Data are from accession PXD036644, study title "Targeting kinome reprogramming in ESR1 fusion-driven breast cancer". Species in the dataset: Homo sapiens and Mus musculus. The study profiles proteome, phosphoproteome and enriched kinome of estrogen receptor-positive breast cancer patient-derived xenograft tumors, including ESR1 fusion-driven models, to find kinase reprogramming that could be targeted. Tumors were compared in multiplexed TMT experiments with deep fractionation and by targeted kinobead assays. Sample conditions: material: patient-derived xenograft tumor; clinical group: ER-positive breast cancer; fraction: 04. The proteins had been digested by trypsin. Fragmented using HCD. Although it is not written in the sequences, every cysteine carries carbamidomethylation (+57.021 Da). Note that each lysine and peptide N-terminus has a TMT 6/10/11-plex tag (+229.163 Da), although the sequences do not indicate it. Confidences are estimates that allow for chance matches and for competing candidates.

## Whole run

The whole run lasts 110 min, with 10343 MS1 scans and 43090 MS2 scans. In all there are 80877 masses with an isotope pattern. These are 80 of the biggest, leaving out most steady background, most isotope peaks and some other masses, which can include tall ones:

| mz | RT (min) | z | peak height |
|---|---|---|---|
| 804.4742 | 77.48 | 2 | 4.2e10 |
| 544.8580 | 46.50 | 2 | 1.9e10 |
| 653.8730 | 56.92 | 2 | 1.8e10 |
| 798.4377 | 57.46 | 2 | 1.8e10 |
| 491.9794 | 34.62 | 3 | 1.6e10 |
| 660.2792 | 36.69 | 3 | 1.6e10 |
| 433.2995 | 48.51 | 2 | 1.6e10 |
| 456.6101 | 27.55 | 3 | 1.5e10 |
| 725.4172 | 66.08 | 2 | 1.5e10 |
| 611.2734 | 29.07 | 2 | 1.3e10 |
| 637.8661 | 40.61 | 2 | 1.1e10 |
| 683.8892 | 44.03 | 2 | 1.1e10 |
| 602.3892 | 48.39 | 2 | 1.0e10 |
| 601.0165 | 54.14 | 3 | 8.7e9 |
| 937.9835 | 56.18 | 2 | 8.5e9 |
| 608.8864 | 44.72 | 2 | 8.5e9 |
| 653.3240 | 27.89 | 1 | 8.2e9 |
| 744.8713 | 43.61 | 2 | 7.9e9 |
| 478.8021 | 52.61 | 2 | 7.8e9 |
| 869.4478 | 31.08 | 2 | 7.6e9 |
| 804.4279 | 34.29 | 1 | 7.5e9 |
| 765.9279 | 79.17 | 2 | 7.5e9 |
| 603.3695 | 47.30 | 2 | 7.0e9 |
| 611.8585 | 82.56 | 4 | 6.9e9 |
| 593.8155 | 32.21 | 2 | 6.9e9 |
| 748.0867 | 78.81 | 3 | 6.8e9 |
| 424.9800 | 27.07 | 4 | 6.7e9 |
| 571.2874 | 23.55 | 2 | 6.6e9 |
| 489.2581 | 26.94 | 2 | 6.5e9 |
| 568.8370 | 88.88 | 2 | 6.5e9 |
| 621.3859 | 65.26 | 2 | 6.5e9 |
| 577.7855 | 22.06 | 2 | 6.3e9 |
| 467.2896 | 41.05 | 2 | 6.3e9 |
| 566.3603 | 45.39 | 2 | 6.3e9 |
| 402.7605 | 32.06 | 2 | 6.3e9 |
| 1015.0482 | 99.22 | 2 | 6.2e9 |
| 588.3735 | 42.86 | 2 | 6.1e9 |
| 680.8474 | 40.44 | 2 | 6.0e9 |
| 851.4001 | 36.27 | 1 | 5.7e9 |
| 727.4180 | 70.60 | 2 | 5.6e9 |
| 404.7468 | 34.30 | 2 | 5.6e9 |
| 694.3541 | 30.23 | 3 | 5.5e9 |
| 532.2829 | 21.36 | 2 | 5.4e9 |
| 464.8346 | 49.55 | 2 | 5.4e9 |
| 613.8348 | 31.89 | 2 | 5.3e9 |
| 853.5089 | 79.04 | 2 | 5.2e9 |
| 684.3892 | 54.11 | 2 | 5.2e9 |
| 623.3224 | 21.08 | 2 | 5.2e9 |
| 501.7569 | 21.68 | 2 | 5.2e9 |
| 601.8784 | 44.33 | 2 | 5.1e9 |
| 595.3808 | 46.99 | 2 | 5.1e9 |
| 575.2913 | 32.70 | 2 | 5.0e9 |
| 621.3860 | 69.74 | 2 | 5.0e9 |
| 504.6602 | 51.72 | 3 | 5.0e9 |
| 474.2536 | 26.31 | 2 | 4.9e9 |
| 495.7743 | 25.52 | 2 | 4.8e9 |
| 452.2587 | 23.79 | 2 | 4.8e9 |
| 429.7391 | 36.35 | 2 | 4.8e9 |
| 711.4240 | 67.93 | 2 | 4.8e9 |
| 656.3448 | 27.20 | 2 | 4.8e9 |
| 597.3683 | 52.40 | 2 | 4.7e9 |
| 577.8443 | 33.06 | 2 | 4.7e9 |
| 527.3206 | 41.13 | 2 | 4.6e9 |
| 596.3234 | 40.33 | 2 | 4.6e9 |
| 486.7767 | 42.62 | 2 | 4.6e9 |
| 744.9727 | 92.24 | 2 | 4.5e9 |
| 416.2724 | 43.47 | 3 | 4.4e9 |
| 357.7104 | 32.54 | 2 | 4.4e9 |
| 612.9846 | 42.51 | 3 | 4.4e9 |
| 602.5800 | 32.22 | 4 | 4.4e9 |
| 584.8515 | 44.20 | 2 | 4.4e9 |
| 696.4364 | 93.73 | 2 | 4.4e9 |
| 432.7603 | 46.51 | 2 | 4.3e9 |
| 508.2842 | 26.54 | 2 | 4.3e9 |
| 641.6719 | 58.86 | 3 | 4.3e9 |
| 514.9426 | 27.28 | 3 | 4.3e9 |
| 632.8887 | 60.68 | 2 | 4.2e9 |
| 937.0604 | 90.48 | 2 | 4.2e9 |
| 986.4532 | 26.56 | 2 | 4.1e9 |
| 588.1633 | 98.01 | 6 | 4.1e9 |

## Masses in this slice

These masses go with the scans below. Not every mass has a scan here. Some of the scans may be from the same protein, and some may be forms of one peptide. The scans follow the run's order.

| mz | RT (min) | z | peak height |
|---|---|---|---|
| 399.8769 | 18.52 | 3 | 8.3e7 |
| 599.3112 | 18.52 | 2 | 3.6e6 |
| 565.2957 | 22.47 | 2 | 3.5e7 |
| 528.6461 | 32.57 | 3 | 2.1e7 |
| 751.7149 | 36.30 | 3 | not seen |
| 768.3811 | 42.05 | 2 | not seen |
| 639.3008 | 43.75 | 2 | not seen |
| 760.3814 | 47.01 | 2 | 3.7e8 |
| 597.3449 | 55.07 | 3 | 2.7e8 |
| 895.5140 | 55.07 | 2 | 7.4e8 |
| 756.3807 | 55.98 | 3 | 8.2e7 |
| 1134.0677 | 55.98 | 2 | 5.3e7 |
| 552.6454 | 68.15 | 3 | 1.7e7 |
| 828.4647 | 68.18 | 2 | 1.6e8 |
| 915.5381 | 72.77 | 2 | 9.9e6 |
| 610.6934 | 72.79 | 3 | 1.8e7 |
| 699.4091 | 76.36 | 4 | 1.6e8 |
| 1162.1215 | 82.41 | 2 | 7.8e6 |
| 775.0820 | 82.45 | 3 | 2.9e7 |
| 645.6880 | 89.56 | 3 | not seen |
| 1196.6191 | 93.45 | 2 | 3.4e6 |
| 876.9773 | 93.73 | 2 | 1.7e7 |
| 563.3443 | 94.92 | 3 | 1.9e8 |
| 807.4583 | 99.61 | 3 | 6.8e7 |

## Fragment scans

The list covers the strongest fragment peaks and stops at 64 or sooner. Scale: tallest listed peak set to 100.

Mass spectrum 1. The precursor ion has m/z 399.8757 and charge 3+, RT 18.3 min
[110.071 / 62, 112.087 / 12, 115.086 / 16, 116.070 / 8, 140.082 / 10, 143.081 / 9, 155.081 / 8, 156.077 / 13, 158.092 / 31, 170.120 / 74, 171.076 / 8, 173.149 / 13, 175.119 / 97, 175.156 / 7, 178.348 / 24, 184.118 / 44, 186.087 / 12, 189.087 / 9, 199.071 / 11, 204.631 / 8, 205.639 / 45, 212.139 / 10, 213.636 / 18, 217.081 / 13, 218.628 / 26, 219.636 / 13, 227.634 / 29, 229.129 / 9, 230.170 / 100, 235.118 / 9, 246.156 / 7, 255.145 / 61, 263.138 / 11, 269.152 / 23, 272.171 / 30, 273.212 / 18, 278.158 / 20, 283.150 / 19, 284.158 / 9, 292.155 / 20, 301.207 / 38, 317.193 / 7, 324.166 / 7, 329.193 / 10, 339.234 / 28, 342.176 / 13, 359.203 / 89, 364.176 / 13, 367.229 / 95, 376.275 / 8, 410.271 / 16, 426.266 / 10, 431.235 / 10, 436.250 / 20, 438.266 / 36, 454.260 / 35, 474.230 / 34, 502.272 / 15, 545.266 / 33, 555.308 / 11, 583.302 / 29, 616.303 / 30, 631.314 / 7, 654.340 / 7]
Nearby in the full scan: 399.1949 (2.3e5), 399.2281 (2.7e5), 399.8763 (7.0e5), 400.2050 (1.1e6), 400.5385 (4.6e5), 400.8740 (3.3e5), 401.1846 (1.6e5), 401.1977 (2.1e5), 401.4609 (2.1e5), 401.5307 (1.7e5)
Matches:
1. AHEEANAAR: 99%
Fragment annotation: immonium H = 110.071 | immonium R-NH3 = 112.087 | y1-NH3 = 158.092 | y1 = 175.119 | b2++ = 219.636 | y2-NH3 = 229.129 | intact tag = 230.170 | y2 = 246.156 | a1 = 273.212 | b3++ = 284.158 | b1 = 301.207 | y3 = 317.193 | a2 = 410.271 | y4 = 431.235 | b2 = 438.266 | y5 = 502.272 | y6 = 631.314
Likely co-fragmented peptide: HSEAADSPR [z=3] - y2 = 272.171 | y3 = 359.203 | b2 = 454.260 | y4 = 474.230 | y5 = 545.266 | b3 = 583.302 | y6 = 616.303 | b4 = 654.340

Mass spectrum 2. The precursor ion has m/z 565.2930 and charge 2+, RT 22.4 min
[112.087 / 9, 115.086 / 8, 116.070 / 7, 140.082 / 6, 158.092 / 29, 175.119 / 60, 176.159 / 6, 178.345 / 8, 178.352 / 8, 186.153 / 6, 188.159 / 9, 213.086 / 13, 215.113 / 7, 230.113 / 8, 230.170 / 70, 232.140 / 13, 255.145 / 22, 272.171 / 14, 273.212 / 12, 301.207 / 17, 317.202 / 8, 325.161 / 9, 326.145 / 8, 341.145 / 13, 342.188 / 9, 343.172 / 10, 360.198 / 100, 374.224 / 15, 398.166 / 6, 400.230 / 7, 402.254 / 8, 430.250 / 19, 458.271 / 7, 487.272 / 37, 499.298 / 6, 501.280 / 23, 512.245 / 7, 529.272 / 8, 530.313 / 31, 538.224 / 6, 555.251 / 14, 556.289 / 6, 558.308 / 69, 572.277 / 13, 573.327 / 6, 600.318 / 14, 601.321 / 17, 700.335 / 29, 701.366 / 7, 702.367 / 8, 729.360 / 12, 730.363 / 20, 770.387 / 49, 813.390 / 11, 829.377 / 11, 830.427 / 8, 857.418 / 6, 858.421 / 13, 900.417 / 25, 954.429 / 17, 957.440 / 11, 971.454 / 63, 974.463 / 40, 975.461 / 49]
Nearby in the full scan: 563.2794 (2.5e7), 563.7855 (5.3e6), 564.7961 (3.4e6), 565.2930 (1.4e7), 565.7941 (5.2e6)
Matches:
1. AEGAPN[Deamidated]QGR: 99%
Fragment annotation: immonium R-NH3 = 112.087 | y1-NH3 = 158.092 | y1 = 175.119 | internal PN[Deamidated] = 213.086 | y2-NH3 = 215.113 | intact tag = 230.170 | y2 = 232.140 | a1 = 273.212 | b1 = 301.207 | internal PN[Deamidated]Q = 341.145 | y3-H2O = 342.188 | y3-NH3 = 343.172 | y3 = 360.198 | internal PN[Deamidated]QG = 398.166 | a2 = 402.254 | b2 = 430.250 | b3 = 487.272 | a4 = 530.313 | y5-NH3 = 555.251 | precursor-H2O++ = 556.289 | b4 = 558.308 | y5 = 572.277 | y7 = 700.335 | b6 = 770.387 | y8 = 829.377

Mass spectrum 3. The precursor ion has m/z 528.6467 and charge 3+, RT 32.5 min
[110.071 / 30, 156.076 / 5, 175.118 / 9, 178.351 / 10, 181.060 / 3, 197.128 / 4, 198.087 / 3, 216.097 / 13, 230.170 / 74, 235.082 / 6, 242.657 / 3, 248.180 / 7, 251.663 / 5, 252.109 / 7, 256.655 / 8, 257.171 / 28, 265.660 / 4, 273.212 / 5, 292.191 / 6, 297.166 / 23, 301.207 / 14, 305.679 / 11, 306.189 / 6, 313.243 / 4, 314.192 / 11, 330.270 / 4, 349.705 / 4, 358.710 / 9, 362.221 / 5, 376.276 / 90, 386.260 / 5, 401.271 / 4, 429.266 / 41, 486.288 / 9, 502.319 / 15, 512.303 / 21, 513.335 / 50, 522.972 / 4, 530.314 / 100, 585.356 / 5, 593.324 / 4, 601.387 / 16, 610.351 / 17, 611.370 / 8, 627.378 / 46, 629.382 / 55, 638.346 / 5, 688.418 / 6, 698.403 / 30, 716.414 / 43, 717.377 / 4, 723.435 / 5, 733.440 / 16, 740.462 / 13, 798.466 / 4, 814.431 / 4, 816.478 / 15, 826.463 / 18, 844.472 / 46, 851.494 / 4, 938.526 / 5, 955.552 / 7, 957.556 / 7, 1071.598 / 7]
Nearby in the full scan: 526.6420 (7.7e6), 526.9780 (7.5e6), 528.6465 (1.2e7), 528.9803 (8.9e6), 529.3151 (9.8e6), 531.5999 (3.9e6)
Matches:
1. AQTVSQINHK: 99%
Fragment annotation: immonium H = 110.071 | internal SQ-H2O = 198.087 | internal SQ = 216.097 | intact tag = 230.170 | internal NH = 252.109 | y2++ = 257.171 | a1 = 273.212 | b1 = 301.207 | y3-NH3++ = 305.679 | y3++ = 314.192 | y4-NH3++ = 362.221 | y1 = 376.276 | a2 = 401.271 | b2 = 429.266 | a3 = 502.319 | b3-H2O = 512.303 | y2 = 513.335 | precursor-NH3+++ = 522.972 | b3 = 530.314 | a4 = 601.387 | y3-NH3 = 610.351 | b4-H2O = 611.370 | y3 = 627.378 | b4 = 629.382 | a5 = 688.418 | b5-H2O = 698.403 | b5 = 716.414 | y4-NH3 = 723.435 | y4 = 740.462 | a6 = 816.478 | b6-H2O = 826.463 | b6 = 844.472 | y5-NH3 = 851.494 | y6-NH3 = 938.526 | y6 = 955.552 | b7 = 957.556 | b8 = 1071.598

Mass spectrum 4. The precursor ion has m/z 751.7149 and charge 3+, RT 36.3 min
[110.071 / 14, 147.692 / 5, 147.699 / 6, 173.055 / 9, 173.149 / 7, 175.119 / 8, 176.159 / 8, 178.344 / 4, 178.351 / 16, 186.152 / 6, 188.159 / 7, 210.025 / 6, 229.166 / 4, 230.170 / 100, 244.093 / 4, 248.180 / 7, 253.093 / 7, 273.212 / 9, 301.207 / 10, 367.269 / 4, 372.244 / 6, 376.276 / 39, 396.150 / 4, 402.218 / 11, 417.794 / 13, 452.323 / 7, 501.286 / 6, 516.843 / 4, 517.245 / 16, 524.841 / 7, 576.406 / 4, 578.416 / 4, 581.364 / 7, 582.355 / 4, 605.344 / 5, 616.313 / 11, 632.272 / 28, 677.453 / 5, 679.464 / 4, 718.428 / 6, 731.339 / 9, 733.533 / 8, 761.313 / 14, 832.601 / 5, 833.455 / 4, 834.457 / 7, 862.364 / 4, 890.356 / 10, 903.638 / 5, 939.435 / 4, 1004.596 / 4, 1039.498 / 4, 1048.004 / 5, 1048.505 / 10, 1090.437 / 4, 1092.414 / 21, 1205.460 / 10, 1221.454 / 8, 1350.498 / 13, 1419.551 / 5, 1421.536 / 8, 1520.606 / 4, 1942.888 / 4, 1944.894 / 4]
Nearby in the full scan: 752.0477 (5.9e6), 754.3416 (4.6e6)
Matches:
1. GDDDEESDEEAVKK: 99%
Fragment annotation: intact tag = 230.170 | y2++ = 367.269 | y1 = 376.276 | b2 = 402.218 | y4++ = 452.323 | y5++ = 516.843 | b3 = 517.245 | y6++ = 581.364 | b4 = 632.272 | y2 = 733.533 | b5 = 761.313 | y3 = 832.601 | a6 = 862.364 | b6 = 890.356 | y4 = 903.638 | b13++ = 939.435 | b8 = 1092.414 | b9 = 1221.454 | b10 = 1350.498 | b11 = 1421.536 | b12 = 1520.606

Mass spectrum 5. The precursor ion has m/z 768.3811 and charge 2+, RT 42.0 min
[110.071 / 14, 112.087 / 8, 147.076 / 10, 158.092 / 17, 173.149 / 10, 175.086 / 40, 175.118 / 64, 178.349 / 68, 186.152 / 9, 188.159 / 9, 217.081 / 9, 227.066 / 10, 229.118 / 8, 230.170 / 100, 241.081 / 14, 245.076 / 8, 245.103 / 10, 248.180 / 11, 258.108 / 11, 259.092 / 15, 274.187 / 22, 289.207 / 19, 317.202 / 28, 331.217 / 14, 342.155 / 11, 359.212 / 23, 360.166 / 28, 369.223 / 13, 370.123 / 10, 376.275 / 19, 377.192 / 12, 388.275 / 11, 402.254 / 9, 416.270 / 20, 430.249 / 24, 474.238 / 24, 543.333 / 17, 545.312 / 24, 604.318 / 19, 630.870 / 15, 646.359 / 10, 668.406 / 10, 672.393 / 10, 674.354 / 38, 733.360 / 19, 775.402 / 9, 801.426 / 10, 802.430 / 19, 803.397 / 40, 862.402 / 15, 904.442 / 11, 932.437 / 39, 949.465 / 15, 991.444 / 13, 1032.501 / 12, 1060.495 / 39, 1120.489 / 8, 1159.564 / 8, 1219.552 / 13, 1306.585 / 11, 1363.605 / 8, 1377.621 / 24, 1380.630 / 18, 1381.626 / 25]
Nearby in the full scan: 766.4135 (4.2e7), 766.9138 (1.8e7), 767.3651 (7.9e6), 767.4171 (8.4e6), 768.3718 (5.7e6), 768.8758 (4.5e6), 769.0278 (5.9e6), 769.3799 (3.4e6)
Matches:
1. SVEEEEQVW[Oxidation]R: 90%
Fragment annotation: immonium R-NH3 = 112.087 | y1-NH3 = 158.092 | y1 = 175.118 | intact tag = 230.170 | a1 = 289.207 | b1 = 317.202 | y2-NH3 = 360.166 | y2 = 377.192 | a2 = 388.275 | b2 = 416.270 | b3 = 545.312 | y4 = 604.318 | a4 = 646.359 | b4 = 674.354 | y5 = 733.360 | a5 = 775.402 | b5 = 803.397 | y6 = 862.402 | a6 = 904.442 | b6 = 932.437 | y7 = 991.444 | a7 = 1032.501 | b7 = 1060.495 | y8 = 1120.489 | b8 = 1159.564 | y9 = 1219.552

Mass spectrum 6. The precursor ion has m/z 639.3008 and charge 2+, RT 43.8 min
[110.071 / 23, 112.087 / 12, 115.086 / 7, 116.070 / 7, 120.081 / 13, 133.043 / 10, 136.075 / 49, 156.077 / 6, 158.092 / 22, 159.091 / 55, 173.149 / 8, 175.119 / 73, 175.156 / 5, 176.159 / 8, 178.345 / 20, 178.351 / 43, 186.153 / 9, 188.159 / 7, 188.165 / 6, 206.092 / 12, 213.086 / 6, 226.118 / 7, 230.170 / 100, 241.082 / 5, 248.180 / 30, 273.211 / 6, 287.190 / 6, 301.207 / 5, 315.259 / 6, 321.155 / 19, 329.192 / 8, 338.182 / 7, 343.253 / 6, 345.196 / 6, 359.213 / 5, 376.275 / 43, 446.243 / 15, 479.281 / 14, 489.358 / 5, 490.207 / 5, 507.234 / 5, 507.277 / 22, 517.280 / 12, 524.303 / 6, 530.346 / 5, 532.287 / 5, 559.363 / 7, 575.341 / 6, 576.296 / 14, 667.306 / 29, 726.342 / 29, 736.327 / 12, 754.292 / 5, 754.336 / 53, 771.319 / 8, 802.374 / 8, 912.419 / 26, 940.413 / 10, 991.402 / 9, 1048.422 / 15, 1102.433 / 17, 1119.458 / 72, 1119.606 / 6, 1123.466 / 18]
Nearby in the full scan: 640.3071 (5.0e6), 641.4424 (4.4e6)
Matches:
1. GGYCSWYR: 99%
Fragment annotation: immonium R-NH3 = 112.087 | immonium C(cam) = 133.043 | immonium Y = 136.075 | y1-NH3 = 158.092 | immonium W = 159.091 | y1 = 175.119 | intact tag = 230.170 | b1 = 287.190 | y2-NH3 = 321.155 | y2 = 338.182 | a3 = 479.281 | y3-NH3 = 507.234 | b3 = 507.277 | b4 = 667.306 | a5 = 726.342 | b5-H2O = 736.327 | y5-NH3 = 754.292 | b5 = 754.336 | y5 = 771.319 | a6 = 912.419 | b6 = 940.413 | y7 = 991.402

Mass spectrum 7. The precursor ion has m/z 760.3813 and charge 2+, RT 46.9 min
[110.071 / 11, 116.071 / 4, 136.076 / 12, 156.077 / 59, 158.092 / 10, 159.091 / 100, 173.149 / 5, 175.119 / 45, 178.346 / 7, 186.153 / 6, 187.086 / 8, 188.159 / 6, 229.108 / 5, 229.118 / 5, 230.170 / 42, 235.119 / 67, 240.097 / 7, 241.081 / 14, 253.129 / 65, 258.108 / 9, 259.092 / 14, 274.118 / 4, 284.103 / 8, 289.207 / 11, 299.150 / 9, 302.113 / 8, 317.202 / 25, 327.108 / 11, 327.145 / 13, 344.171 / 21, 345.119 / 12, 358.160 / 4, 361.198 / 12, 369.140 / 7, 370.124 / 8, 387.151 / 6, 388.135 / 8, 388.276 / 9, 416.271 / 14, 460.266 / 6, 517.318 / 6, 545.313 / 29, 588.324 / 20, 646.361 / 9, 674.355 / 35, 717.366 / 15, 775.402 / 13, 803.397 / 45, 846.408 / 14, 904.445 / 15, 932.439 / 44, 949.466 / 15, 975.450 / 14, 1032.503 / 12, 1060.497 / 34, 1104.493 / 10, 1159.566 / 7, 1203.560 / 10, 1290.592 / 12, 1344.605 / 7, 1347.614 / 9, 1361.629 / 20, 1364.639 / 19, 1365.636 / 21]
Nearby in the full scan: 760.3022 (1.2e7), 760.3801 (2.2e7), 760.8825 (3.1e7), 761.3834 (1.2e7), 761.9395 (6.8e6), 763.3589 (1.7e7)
Compared with scan 5, the neutral mass is about 16.00 Da lighter. Shared peaks include scan 5's b2, b3, b4, b5, b6, b7, b8 and y1. Moved by the same mass: that scan's y2 to 361.198, y4 to 588.324, y5 to 717.366, y6 to 846.408, y7 to 975.450.
Matches:
1. SVEEEEQVWR: 99%
Fragment annotation: y1-NH3 = 158.092 | immonium W = 159.091 | y1 = 175.119 | internal VE = 229.118 | intact tag = 230.170 | internal EQ-H2O = 240.097 | internal EE-H2O = 241.081 | internal EQ = 258.108 | internal EE = 259.092 | a1 = 289.207 | b1 = 317.202 | y2-NH3 = 344.171 | internal VEE = 358.160 | y2 = 361.198 | internal EEQ-H2O = 369.140 | internal EEE-H2O = 370.124 | internal EEQ = 387.151 | internal EEE = 388.135 | a2 = 388.276 | b2 = 416.271 | y3 = 460.266 | a3 = 517.318 | b3 = 545.313 | y4 = 588.324 | a4 = 646.361 | b4 = 674.355 | y5 = 717.366 | a5 = 775.402 | b5 = 803.397 | y6 = 846.408 | a6 = 904.445 | b6 = 932.439 | y7 = 975.450 | a7 = 1032.503 | b7 = 1060.497 | y8 = 1104.493 | b8 = 1159.566 | y9 = 1203.560

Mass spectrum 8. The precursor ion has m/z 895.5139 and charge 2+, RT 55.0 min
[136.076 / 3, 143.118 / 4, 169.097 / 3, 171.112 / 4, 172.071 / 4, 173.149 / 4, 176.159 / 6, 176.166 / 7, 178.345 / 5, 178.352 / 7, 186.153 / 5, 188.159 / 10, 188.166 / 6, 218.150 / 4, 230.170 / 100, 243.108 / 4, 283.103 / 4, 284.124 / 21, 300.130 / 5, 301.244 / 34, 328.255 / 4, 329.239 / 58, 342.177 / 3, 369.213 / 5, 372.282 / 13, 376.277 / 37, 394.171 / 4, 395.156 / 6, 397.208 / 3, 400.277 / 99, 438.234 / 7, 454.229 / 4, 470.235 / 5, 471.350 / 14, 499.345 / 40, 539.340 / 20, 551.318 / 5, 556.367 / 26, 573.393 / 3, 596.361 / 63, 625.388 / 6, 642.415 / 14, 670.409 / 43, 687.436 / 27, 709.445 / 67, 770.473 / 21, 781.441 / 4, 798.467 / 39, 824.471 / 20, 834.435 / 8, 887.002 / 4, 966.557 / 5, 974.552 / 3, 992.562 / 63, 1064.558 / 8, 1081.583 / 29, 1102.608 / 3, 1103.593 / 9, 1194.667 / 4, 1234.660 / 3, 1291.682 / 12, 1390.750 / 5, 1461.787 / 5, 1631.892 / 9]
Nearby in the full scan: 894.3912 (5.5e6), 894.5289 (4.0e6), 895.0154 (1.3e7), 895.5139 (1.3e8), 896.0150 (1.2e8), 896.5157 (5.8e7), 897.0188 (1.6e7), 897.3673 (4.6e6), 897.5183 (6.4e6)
Matches:
1. VAVGNQPADIGYK: 99%
Fragment annotation: immonium Y = 136.076 | internal AV-CO = 143.118 | internal PA = 169.097 | internal AV = 171.112 | internal GN = 172.071 | intact tag = 230.170 | internal NQ = 243.108 | internal PAD = 284.124 | internal GNQ = 300.130 | a1 = 301.244 | b1 = 329.239 | internal AVGN = 342.177 | a2 = 372.282 | y1 = 376.277 | internal PADI = 397.208 | b2 = 400.277 | internal PADIG = 454.229 | a3 = 471.350 | b3 = 499.345 | y2 = 539.340 | b4 = 556.367 | y3 = 596.361 | a5 = 642.415 | b5 = 670.409 | y4 = 709.445 | a6 = 770.473 | b6-NH3 = 781.441 | b6 = 798.467 | y5 = 824.471 | precursor-NH3++ = 887.002 | b8 = 966.557 | y7-H2O = 974.552 | y7 = 992.562 | b9-NH3 = 1064.558 | b9 = 1081.583 | y8-H2O = 1102.608 | y8-NH3 = 1103.593 | b10 = 1194.667 | y9 = 1234.660 | y10 = 1291.682 | y11 = 1390.750 | y12 = 1461.787

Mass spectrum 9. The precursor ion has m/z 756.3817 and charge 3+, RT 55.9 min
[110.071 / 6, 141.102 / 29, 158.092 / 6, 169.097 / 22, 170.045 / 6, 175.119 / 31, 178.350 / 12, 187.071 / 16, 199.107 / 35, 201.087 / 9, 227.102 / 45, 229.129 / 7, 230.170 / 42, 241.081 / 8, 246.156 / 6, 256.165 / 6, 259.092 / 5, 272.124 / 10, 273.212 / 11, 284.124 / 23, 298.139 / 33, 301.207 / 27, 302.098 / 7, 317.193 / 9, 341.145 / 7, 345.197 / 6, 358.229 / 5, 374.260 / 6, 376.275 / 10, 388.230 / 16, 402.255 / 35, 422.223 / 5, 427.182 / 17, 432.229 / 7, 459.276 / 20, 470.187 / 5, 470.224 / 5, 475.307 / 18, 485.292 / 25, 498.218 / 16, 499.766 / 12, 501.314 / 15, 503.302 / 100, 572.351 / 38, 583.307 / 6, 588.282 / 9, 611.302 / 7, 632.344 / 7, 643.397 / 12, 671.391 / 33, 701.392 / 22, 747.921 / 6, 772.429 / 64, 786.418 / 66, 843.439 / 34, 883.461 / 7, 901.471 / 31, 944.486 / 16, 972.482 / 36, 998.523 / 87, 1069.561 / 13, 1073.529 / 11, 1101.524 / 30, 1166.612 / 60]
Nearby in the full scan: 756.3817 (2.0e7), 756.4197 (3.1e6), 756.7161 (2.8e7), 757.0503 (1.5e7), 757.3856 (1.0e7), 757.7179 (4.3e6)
Matches:
1. ATTPADGEEPAPEAEALAAAR: 99%
Fragment annotation: internal PA-CO = 141.102 | y1-NH3 = 158.092 | internal PA = 169.097 | y1 = 175.119 | internal AD = 187.071 | internal TP = 199.107 | internal EA = 201.087 | internal EP = 227.102 | y2-NH3 = 229.129 | intact tag = 230.170 | internal EE-H2O = 241.081 | y2 = 246.156 | internal ALA = 256.165 | internal EE = 259.092 | internal AEA = 272.124 | a1 = 273.212 | internal PAD = 284.124 | internal EPA = 298.139 | b1 = 301.207 | internal DGE = 302.098 | y3 = 317.193 | internal PADG = 341.145 | a2 = 374.260 | y4 = 388.230 | b2 = 402.255 | internal EEPA = 427.182 | internal PADGE = 470.187 | a3 = 475.307 | b3-H2O = 485.292 | internal PEAEA = 498.218 | y10++ = 499.766 | y5 = 501.314 | b3 = 503.302 | y6 = 572.351 | internal PEAEAL = 611.302 | a5 = 643.397 | b5 = 671.391 | y7 = 701.392 | y8 = 772.429 | b6 = 786.418 | b7 = 843.439 | y9-H2O = 883.461 | y9 = 901.471 | a8 = 944.486 | b8 = 972.482 | y10 = 998.523 | y11 = 1069.561 | a9 = 1073.529 | b9 = 1101.524 | y12 = 1166.612

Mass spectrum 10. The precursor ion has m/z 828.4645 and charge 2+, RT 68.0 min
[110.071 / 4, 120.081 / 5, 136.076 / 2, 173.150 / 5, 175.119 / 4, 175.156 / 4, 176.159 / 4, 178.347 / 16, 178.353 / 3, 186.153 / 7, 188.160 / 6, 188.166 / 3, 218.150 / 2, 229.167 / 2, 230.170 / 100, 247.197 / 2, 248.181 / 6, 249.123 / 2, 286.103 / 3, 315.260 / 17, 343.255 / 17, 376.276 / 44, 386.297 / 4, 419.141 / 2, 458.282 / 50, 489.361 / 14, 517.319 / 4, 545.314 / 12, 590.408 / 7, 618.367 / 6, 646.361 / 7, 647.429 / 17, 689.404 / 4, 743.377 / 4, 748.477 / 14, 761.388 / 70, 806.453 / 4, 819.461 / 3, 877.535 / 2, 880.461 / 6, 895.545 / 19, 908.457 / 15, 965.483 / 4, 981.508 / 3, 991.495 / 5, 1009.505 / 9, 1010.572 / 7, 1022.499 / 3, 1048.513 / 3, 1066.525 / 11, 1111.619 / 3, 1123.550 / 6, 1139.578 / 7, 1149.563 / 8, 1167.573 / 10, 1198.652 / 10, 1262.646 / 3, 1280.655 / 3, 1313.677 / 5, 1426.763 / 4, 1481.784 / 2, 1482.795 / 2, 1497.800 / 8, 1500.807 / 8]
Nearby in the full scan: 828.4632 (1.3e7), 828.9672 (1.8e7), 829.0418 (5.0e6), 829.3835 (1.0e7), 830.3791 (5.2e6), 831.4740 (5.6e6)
Matches:
1. LDSTDFTGTIK: 99%
Fragment annotation: immonium F = 120.081 | intact tag = 230.170 | internal FT = 249.123 | a1 = 315.260 | b1 = 343.255 | y1 = 376.276 | internal DSTD = 419.141 | b2 = 458.282 | y2 = 489.361 | a3 = 517.319 | b3 = 545.314 | y3 = 590.408 | a4 = 618.367 | b4 = 646.361 | y4 = 647.429 | b5-H2O = 743.377 | y5 = 748.477 | b5 = 761.388 | precursor-H2O++ = 819.461 | y6-H2O = 877.535 | a6 = 880.461 | y6 = 895.545 | b6 = 908.457 | a7 = 981.508 | b7-H2O = 991.495 | b7 = 1009.505 | y7 = 1010.572 | b8-H2O = 1048.513 | b8 = 1066.525 | y8 = 1111.619 | a9 = 1139.578 | b9-H2O = 1149.563 | b9 = 1167.573 | y9 = 1198.652 | b10-H2O = 1262.646 | b10 = 1280.655 | y10 = 1313.677

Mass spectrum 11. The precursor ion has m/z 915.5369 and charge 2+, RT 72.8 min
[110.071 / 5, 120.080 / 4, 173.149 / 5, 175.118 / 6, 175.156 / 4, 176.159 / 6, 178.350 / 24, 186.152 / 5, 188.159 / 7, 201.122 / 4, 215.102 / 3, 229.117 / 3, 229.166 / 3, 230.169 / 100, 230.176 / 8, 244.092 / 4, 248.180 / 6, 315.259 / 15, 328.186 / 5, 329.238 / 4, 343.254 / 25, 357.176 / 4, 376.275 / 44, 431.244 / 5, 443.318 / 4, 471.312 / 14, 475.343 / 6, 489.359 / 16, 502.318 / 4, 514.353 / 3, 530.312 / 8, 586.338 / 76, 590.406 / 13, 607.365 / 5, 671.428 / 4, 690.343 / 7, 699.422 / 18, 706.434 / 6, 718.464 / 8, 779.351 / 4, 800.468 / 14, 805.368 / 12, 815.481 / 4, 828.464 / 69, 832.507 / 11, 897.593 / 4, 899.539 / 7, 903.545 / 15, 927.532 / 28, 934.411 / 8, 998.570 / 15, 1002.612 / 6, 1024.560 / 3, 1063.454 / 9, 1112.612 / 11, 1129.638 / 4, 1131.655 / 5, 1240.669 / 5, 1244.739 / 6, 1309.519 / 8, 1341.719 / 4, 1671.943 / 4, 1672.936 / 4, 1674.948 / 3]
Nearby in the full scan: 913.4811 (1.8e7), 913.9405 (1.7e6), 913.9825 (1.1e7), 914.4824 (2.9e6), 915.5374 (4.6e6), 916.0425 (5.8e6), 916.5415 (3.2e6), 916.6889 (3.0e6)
Matches:
1. LQDLEVANQTLK: 99%
Fragment annotation: internal DL-CO = 201.122 | internal DL = 229.117 | intact tag = 230.169 | internal QD = 244.092 | a1 = 315.259 | b1 = 343.254 | internal QDL = 357.176 | y1 = 376.275 | a2 = 443.318 | b2 = 471.312 | y2 = 489.359 | b3 = 586.338 | y3 = 590.406 | a4 = 671.428 | b4 = 699.422 | y4 = 718.464 | a5 = 800.468 | y5-NH3 = 815.481 | b5 = 828.464 | y5 = 832.507 | a6 = 899.539 | y6 = 903.545 | b6 = 927.532 | b7 = 998.570 | y7 = 1002.612 | b8 = 1112.612 | y8 = 1131.655 | b9 = 1240.669 | y9 = 1244.739 | b10 = 1341.719

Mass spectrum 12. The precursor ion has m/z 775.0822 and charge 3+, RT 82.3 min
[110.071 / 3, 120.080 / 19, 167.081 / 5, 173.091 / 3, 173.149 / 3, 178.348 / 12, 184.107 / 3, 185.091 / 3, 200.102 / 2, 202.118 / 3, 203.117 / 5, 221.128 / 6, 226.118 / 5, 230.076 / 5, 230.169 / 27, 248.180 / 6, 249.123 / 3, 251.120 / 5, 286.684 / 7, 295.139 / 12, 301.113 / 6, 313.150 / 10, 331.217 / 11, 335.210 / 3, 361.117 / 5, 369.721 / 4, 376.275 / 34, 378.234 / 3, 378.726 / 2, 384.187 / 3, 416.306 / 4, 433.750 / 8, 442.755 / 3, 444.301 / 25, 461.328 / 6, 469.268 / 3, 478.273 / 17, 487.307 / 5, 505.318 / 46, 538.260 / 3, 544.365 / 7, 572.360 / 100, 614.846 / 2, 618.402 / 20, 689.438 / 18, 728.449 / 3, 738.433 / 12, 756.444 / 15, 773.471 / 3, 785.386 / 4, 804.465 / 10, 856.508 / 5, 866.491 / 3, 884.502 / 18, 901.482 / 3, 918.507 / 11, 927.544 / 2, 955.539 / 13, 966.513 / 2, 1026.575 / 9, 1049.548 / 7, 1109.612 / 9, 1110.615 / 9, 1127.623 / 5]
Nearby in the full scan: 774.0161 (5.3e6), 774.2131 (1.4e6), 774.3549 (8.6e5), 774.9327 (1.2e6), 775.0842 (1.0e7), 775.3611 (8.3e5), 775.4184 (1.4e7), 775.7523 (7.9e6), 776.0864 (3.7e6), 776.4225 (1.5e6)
Matches:
1. TIQPSQAATFMNDAIEK: 99%
Fragment annotation: immonium F = 120.080 | internal PS-H2O = 167.081 | internal AT = 173.091 | internal PS = 185.091 | internal QA = 200.102 | internal TF-CO = 221.128 | internal QP = 226.118 | internal ND = 230.076 | intact tag = 230.169 | internal TF = 249.123 | internal QPS-H2O = 295.139 | internal NDA = 301.113 | internal QPS = 313.150 | b1 = 331.217 | internal MND = 361.117 | y1 = 376.275 | internal PSQA = 384.187 | a2 = 416.306 | b2 = 444.301 | y2-H2O = 487.307 | y2 = 505.318 | a3 = 544.365 | b3 = 572.360 | y3 = 618.402 | y4 = 689.438 | a5 = 728.449 | b5-H2O = 738.433 | b5 = 756.444 | y5 = 804.465 | a6 = 856.508 | b6-H2O = 866.491 | b6 = 884.502 | y6-NH3 = 901.482 | y6 = 918.507 | a7 = 927.544 | b7 = 955.539 | b8 = 1026.575 | y7 = 1049.548 | b9-H2O = 1109.612 | b9-H2O iso1 = 1110.615 | b9 = 1127.623

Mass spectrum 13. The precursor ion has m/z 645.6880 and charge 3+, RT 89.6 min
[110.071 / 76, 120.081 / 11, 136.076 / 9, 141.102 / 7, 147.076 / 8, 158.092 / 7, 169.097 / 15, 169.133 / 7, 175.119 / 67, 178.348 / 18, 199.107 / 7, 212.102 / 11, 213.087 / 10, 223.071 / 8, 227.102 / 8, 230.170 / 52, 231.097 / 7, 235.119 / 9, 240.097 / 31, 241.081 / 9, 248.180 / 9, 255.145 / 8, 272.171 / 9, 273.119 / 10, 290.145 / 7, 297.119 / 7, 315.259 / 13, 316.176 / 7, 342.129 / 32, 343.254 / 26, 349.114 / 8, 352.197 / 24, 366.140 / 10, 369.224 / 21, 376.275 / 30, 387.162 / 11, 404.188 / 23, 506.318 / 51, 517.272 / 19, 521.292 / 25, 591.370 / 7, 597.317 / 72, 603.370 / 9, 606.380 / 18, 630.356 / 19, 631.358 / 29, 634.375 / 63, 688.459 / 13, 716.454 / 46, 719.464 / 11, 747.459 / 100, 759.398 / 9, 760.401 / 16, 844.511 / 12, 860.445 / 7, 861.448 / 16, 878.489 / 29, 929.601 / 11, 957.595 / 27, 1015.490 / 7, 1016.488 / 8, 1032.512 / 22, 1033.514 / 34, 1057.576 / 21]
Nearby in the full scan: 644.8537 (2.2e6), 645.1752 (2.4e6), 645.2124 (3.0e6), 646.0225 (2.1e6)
Matches:
1. IYPLPEDPAIPMPPR: 99%
Fragment annotation: immonium Y = 136.076 | y1-NH3 = 158.092 | y1 = 175.119 | intact tag = 230.170 | y2-NH3 = 255.145 | y2 = 272.171 | a1 = 315.259 | internal PED = 342.129 | b1 = 343.254 | y3-NH3 = 352.197 | y3 = 369.224 | b2 = 506.318 | y5 = 597.317 | b3 = 603.370 | a4 = 688.459 | b4 = 716.454 | y8 = 878.489 | b7 = 1057.576

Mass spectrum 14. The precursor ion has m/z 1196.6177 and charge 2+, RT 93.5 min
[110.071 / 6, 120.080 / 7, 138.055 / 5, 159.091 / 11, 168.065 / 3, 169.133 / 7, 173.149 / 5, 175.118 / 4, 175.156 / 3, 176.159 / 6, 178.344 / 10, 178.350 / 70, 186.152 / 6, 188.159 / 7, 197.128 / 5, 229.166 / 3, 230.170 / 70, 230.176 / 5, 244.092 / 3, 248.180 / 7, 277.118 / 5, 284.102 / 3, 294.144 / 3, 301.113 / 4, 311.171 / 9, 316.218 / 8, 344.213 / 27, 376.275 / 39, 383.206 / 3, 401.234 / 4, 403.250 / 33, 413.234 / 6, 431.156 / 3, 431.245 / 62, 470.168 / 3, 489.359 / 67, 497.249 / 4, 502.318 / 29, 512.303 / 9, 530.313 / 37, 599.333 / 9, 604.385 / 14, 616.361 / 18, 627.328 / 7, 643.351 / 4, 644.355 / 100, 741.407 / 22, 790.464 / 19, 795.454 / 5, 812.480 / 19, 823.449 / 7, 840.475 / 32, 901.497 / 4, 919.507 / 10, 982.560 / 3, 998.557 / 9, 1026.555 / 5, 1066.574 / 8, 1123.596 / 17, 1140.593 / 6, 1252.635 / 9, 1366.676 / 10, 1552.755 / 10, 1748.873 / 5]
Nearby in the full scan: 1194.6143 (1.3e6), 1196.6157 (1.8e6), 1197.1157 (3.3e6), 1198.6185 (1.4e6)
Matches:
1. NSVNPVWNEGFEWDLK: 99%
Fragment annotation: immonium F = 120.080 | immonium W = 159.091 | internal PV-CO = 169.133 | internal PV = 197.128 | intact tag = 230.170 | internal NE = 244.092 | internal FE = 277.118 | internal NEG = 301.113 | internal VNP = 311.171 | a1 = 316.218 | b1 = 344.213 | y1 = 376.275 | internal PVW = 383.206 | a2 = 403.250 | b2-H2O = 413.234 | internal EWD = 431.156 | b2 = 431.245 | y2 = 489.359 | internal NPVW = 497.249 | a3 = 502.318 | b3-H2O = 512.303 | b3 = 530.313 | y3 = 604.385 | a4 = 616.361 | b4-NH3 = 627.328 | b4 = 644.355 | b5 = 741.407 | y4 = 790.464 | a6 = 812.480 | b6-NH3 = 823.449 | b6 = 840.475 | y5-H2O = 901.497 | y5 = 919.507 | a7 = 998.557 | b7 = 1026.555 | y6 = 1066.574 | y7 = 1123.596 | b8 = 1140.593 | y8 = 1252.635 | y9 = 1366.676 | y10 = 1552.755 | y12 = 1748.873

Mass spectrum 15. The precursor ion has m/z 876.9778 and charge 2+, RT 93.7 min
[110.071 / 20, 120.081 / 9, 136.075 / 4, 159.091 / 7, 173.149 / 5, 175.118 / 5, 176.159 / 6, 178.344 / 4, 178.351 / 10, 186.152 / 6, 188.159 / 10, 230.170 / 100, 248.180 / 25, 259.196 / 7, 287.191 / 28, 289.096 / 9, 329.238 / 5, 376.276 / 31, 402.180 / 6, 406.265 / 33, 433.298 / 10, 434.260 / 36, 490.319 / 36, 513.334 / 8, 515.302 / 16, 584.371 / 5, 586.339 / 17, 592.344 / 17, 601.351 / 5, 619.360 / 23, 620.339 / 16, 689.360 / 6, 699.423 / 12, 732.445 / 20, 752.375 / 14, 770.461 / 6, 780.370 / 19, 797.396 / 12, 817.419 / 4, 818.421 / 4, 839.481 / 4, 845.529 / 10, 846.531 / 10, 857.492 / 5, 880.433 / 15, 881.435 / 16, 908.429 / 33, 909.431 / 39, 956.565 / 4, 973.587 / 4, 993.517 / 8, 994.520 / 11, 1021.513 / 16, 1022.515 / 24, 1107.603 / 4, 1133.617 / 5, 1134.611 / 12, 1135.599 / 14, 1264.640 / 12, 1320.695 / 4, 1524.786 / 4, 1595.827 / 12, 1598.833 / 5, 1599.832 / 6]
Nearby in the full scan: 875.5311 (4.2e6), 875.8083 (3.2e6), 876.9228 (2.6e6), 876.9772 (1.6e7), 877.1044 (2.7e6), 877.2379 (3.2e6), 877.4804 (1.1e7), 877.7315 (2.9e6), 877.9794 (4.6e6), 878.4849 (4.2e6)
Matches:
1. GFWCQLLEGGK: 99%
Fragment annotation: immonium F = 120.081 | immonium W = 159.091 | intact tag = 230.170 | a1 = 259.196 | b1 = 287.191 | internal CQ = 289.096 | y1 = 376.276 | internal CQL = 402.180 | a2 = 406.265 | y2 = 433.298 | b2 = 434.260 | y3 = 490.319 | a3 = 592.344 | y4-H2O = 601.351 | y4 = 619.360 | b3 = 620.339 | y5 = 732.445 | a4 = 752.375 | b4 = 780.370 | y6 = 845.529 | y6 iso1 = 846.531 | a5 = 880.433 | a5 iso1 = 881.435 | b5 = 908.429 | y7-NH3 = 956.565 | y7 = 973.587 | a6 = 993.517 | b6 = 1021.513 | y8 = 1133.617

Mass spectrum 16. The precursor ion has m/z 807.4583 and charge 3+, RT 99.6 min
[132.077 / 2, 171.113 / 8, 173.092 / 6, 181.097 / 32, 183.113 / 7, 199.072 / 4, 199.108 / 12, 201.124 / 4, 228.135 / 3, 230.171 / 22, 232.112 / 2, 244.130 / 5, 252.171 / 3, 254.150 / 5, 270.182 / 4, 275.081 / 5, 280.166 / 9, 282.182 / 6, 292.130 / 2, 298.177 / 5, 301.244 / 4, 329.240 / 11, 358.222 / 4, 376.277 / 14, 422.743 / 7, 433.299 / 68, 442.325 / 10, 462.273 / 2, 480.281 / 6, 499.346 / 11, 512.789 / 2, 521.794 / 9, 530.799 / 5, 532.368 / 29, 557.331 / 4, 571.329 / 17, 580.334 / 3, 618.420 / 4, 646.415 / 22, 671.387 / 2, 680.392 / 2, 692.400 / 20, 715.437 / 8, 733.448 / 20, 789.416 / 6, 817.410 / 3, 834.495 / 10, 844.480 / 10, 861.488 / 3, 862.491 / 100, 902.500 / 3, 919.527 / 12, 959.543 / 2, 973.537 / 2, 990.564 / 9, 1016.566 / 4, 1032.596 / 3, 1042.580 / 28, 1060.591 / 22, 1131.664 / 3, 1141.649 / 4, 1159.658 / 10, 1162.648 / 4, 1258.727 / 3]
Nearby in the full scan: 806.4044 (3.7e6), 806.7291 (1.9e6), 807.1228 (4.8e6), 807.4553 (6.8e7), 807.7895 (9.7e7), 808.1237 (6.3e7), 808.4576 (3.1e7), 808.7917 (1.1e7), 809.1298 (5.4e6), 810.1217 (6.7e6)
Matches:
1. VLGFSEPTVVTAALNCVGK: 99%
Fragment annotation: internal LG = 171.113 | internal TA = 173.092 | internal PT-H2O = 181.097 | internal TV-H2O = 183.113 | internal PT = 199.108 | internal TV = 201.124 | internal LN = 228.135 | intact tag = 230.171 | internal TAA = 244.130 | internal NC = 275.081 | internal PTV-H2O = 280.166 | internal GFS = 292.130 | internal PTV = 298.177 | a1 = 301.244 | b1 = 329.240 | y1 = 376.277 | y2 = 433.299 | b2 = 442.325 | b3 = 499.346 | y3 = 532.368 | a4 = 618.420 | b4 = 646.415 | y4 = 692.400 | b5-H2O = 715.437 | b5 = 733.448 | y5-NH3 = 789.416 | a6 = 834.495 | b6 = 862.491 | y6-NH3 = 902.500 | y6 = 919.527 | b7 = 959.543 | y7-NH3 = 973.537 | y7 = 990.564 | a8 = 1032.596 | b8-H2O = 1042.580 | b8 = 1060.591 | a9 = 1131.664 | b9-H2O = 1141.649 | b9 = 1159.658 | y9 = 1162.648 | b10 = 1258.727

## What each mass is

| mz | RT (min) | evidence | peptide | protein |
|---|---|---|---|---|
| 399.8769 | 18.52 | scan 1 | AHEEANAAR | PRPF3 |
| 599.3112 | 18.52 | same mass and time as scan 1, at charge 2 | AHEEANAAR | PRPF3 |
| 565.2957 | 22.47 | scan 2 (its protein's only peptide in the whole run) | AEGAPN[Deamidated]QGR | RRBP1 (rests on one peptide) |
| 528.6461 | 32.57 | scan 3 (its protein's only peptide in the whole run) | AQTVSQINHK | Gopc (rests on one peptide) |
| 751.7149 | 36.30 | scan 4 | GDDDEESDEEAVKK | PRPF3 |
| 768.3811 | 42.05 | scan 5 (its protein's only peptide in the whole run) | SVEEEEQVW[Oxidation]R | RRBP1 (rests on one peptide) |
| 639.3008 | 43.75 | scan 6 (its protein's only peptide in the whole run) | GGYCSWYR | TIMP3 (rests on one peptide) |
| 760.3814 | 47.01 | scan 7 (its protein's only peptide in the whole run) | SVEEEEQVWR | RRBP1 (rests on one peptide) |
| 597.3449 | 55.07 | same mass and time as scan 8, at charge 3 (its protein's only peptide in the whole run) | VAVGNQPADIGYK | MX1 (rests on one peptide) |
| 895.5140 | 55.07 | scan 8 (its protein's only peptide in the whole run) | VAVGNQPADIGYK | MX1 (rests on one peptide) |
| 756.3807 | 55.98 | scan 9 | ATTPADGEEPAPEAEALAAAR | TP53RK |
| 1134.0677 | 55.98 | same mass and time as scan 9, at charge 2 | ATTPADGEEPAPEAEALAAAR | TP53RK |
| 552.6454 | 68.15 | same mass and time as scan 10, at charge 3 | LDSTDFTGTIK | TFRC |
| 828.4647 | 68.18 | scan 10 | LDSTDFTGTIK | TFRC |
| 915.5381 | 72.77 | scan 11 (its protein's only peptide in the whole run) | LQDLEVANQTLK | Atg16l1 (rests on one peptide) |
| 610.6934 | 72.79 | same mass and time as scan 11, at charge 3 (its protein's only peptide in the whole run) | LQDLEVANQTLK | Atg16l1 (rests on one peptide) |
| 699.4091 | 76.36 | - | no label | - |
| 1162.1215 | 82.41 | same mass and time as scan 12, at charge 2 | TIQPSQAATFMNDAIEK | PRPF3 |
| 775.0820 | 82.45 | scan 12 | TIQPSQAATFMNDAIEK | PRPF3 |
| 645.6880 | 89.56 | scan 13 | IYPLPEDPAIPMPPR | Dysf |
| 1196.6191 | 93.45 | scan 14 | NSVNPVWNEGFEWDLK | Dysf |
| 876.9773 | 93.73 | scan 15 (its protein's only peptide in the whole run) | GFWCQLLEGGK | NDST1 (or a close relative) (rests on one peptide) |
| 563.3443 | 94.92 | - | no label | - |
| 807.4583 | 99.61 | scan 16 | VLGFSEPTVVTAALNCVGK | PRPF3 |

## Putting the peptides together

- Scans 1, 4, 12 and 16: 4 peptides of U4/U6 small nuclear ribonucleoprotein Prp3 (PRPF3, O43395, Homo sapiens). These scans cover residues 22-40, 186-202, 510-518 and 613-626 of its 683 residues.
- Scans 2, 5 and 7: 2 peptides of Ribosome-binding protein 1 (RRBP1, Q9P2E9, Homo sapiens). These scans cover residues 212-220 and 1148-1157 of its 1410 residues.
- Scans 13 and 14: 2 peptides of Dysferlin (Dysf, Q9ESD7, Mus musculus). These scans cover residues 40-55 and 1561-1575 of its 2090 residues.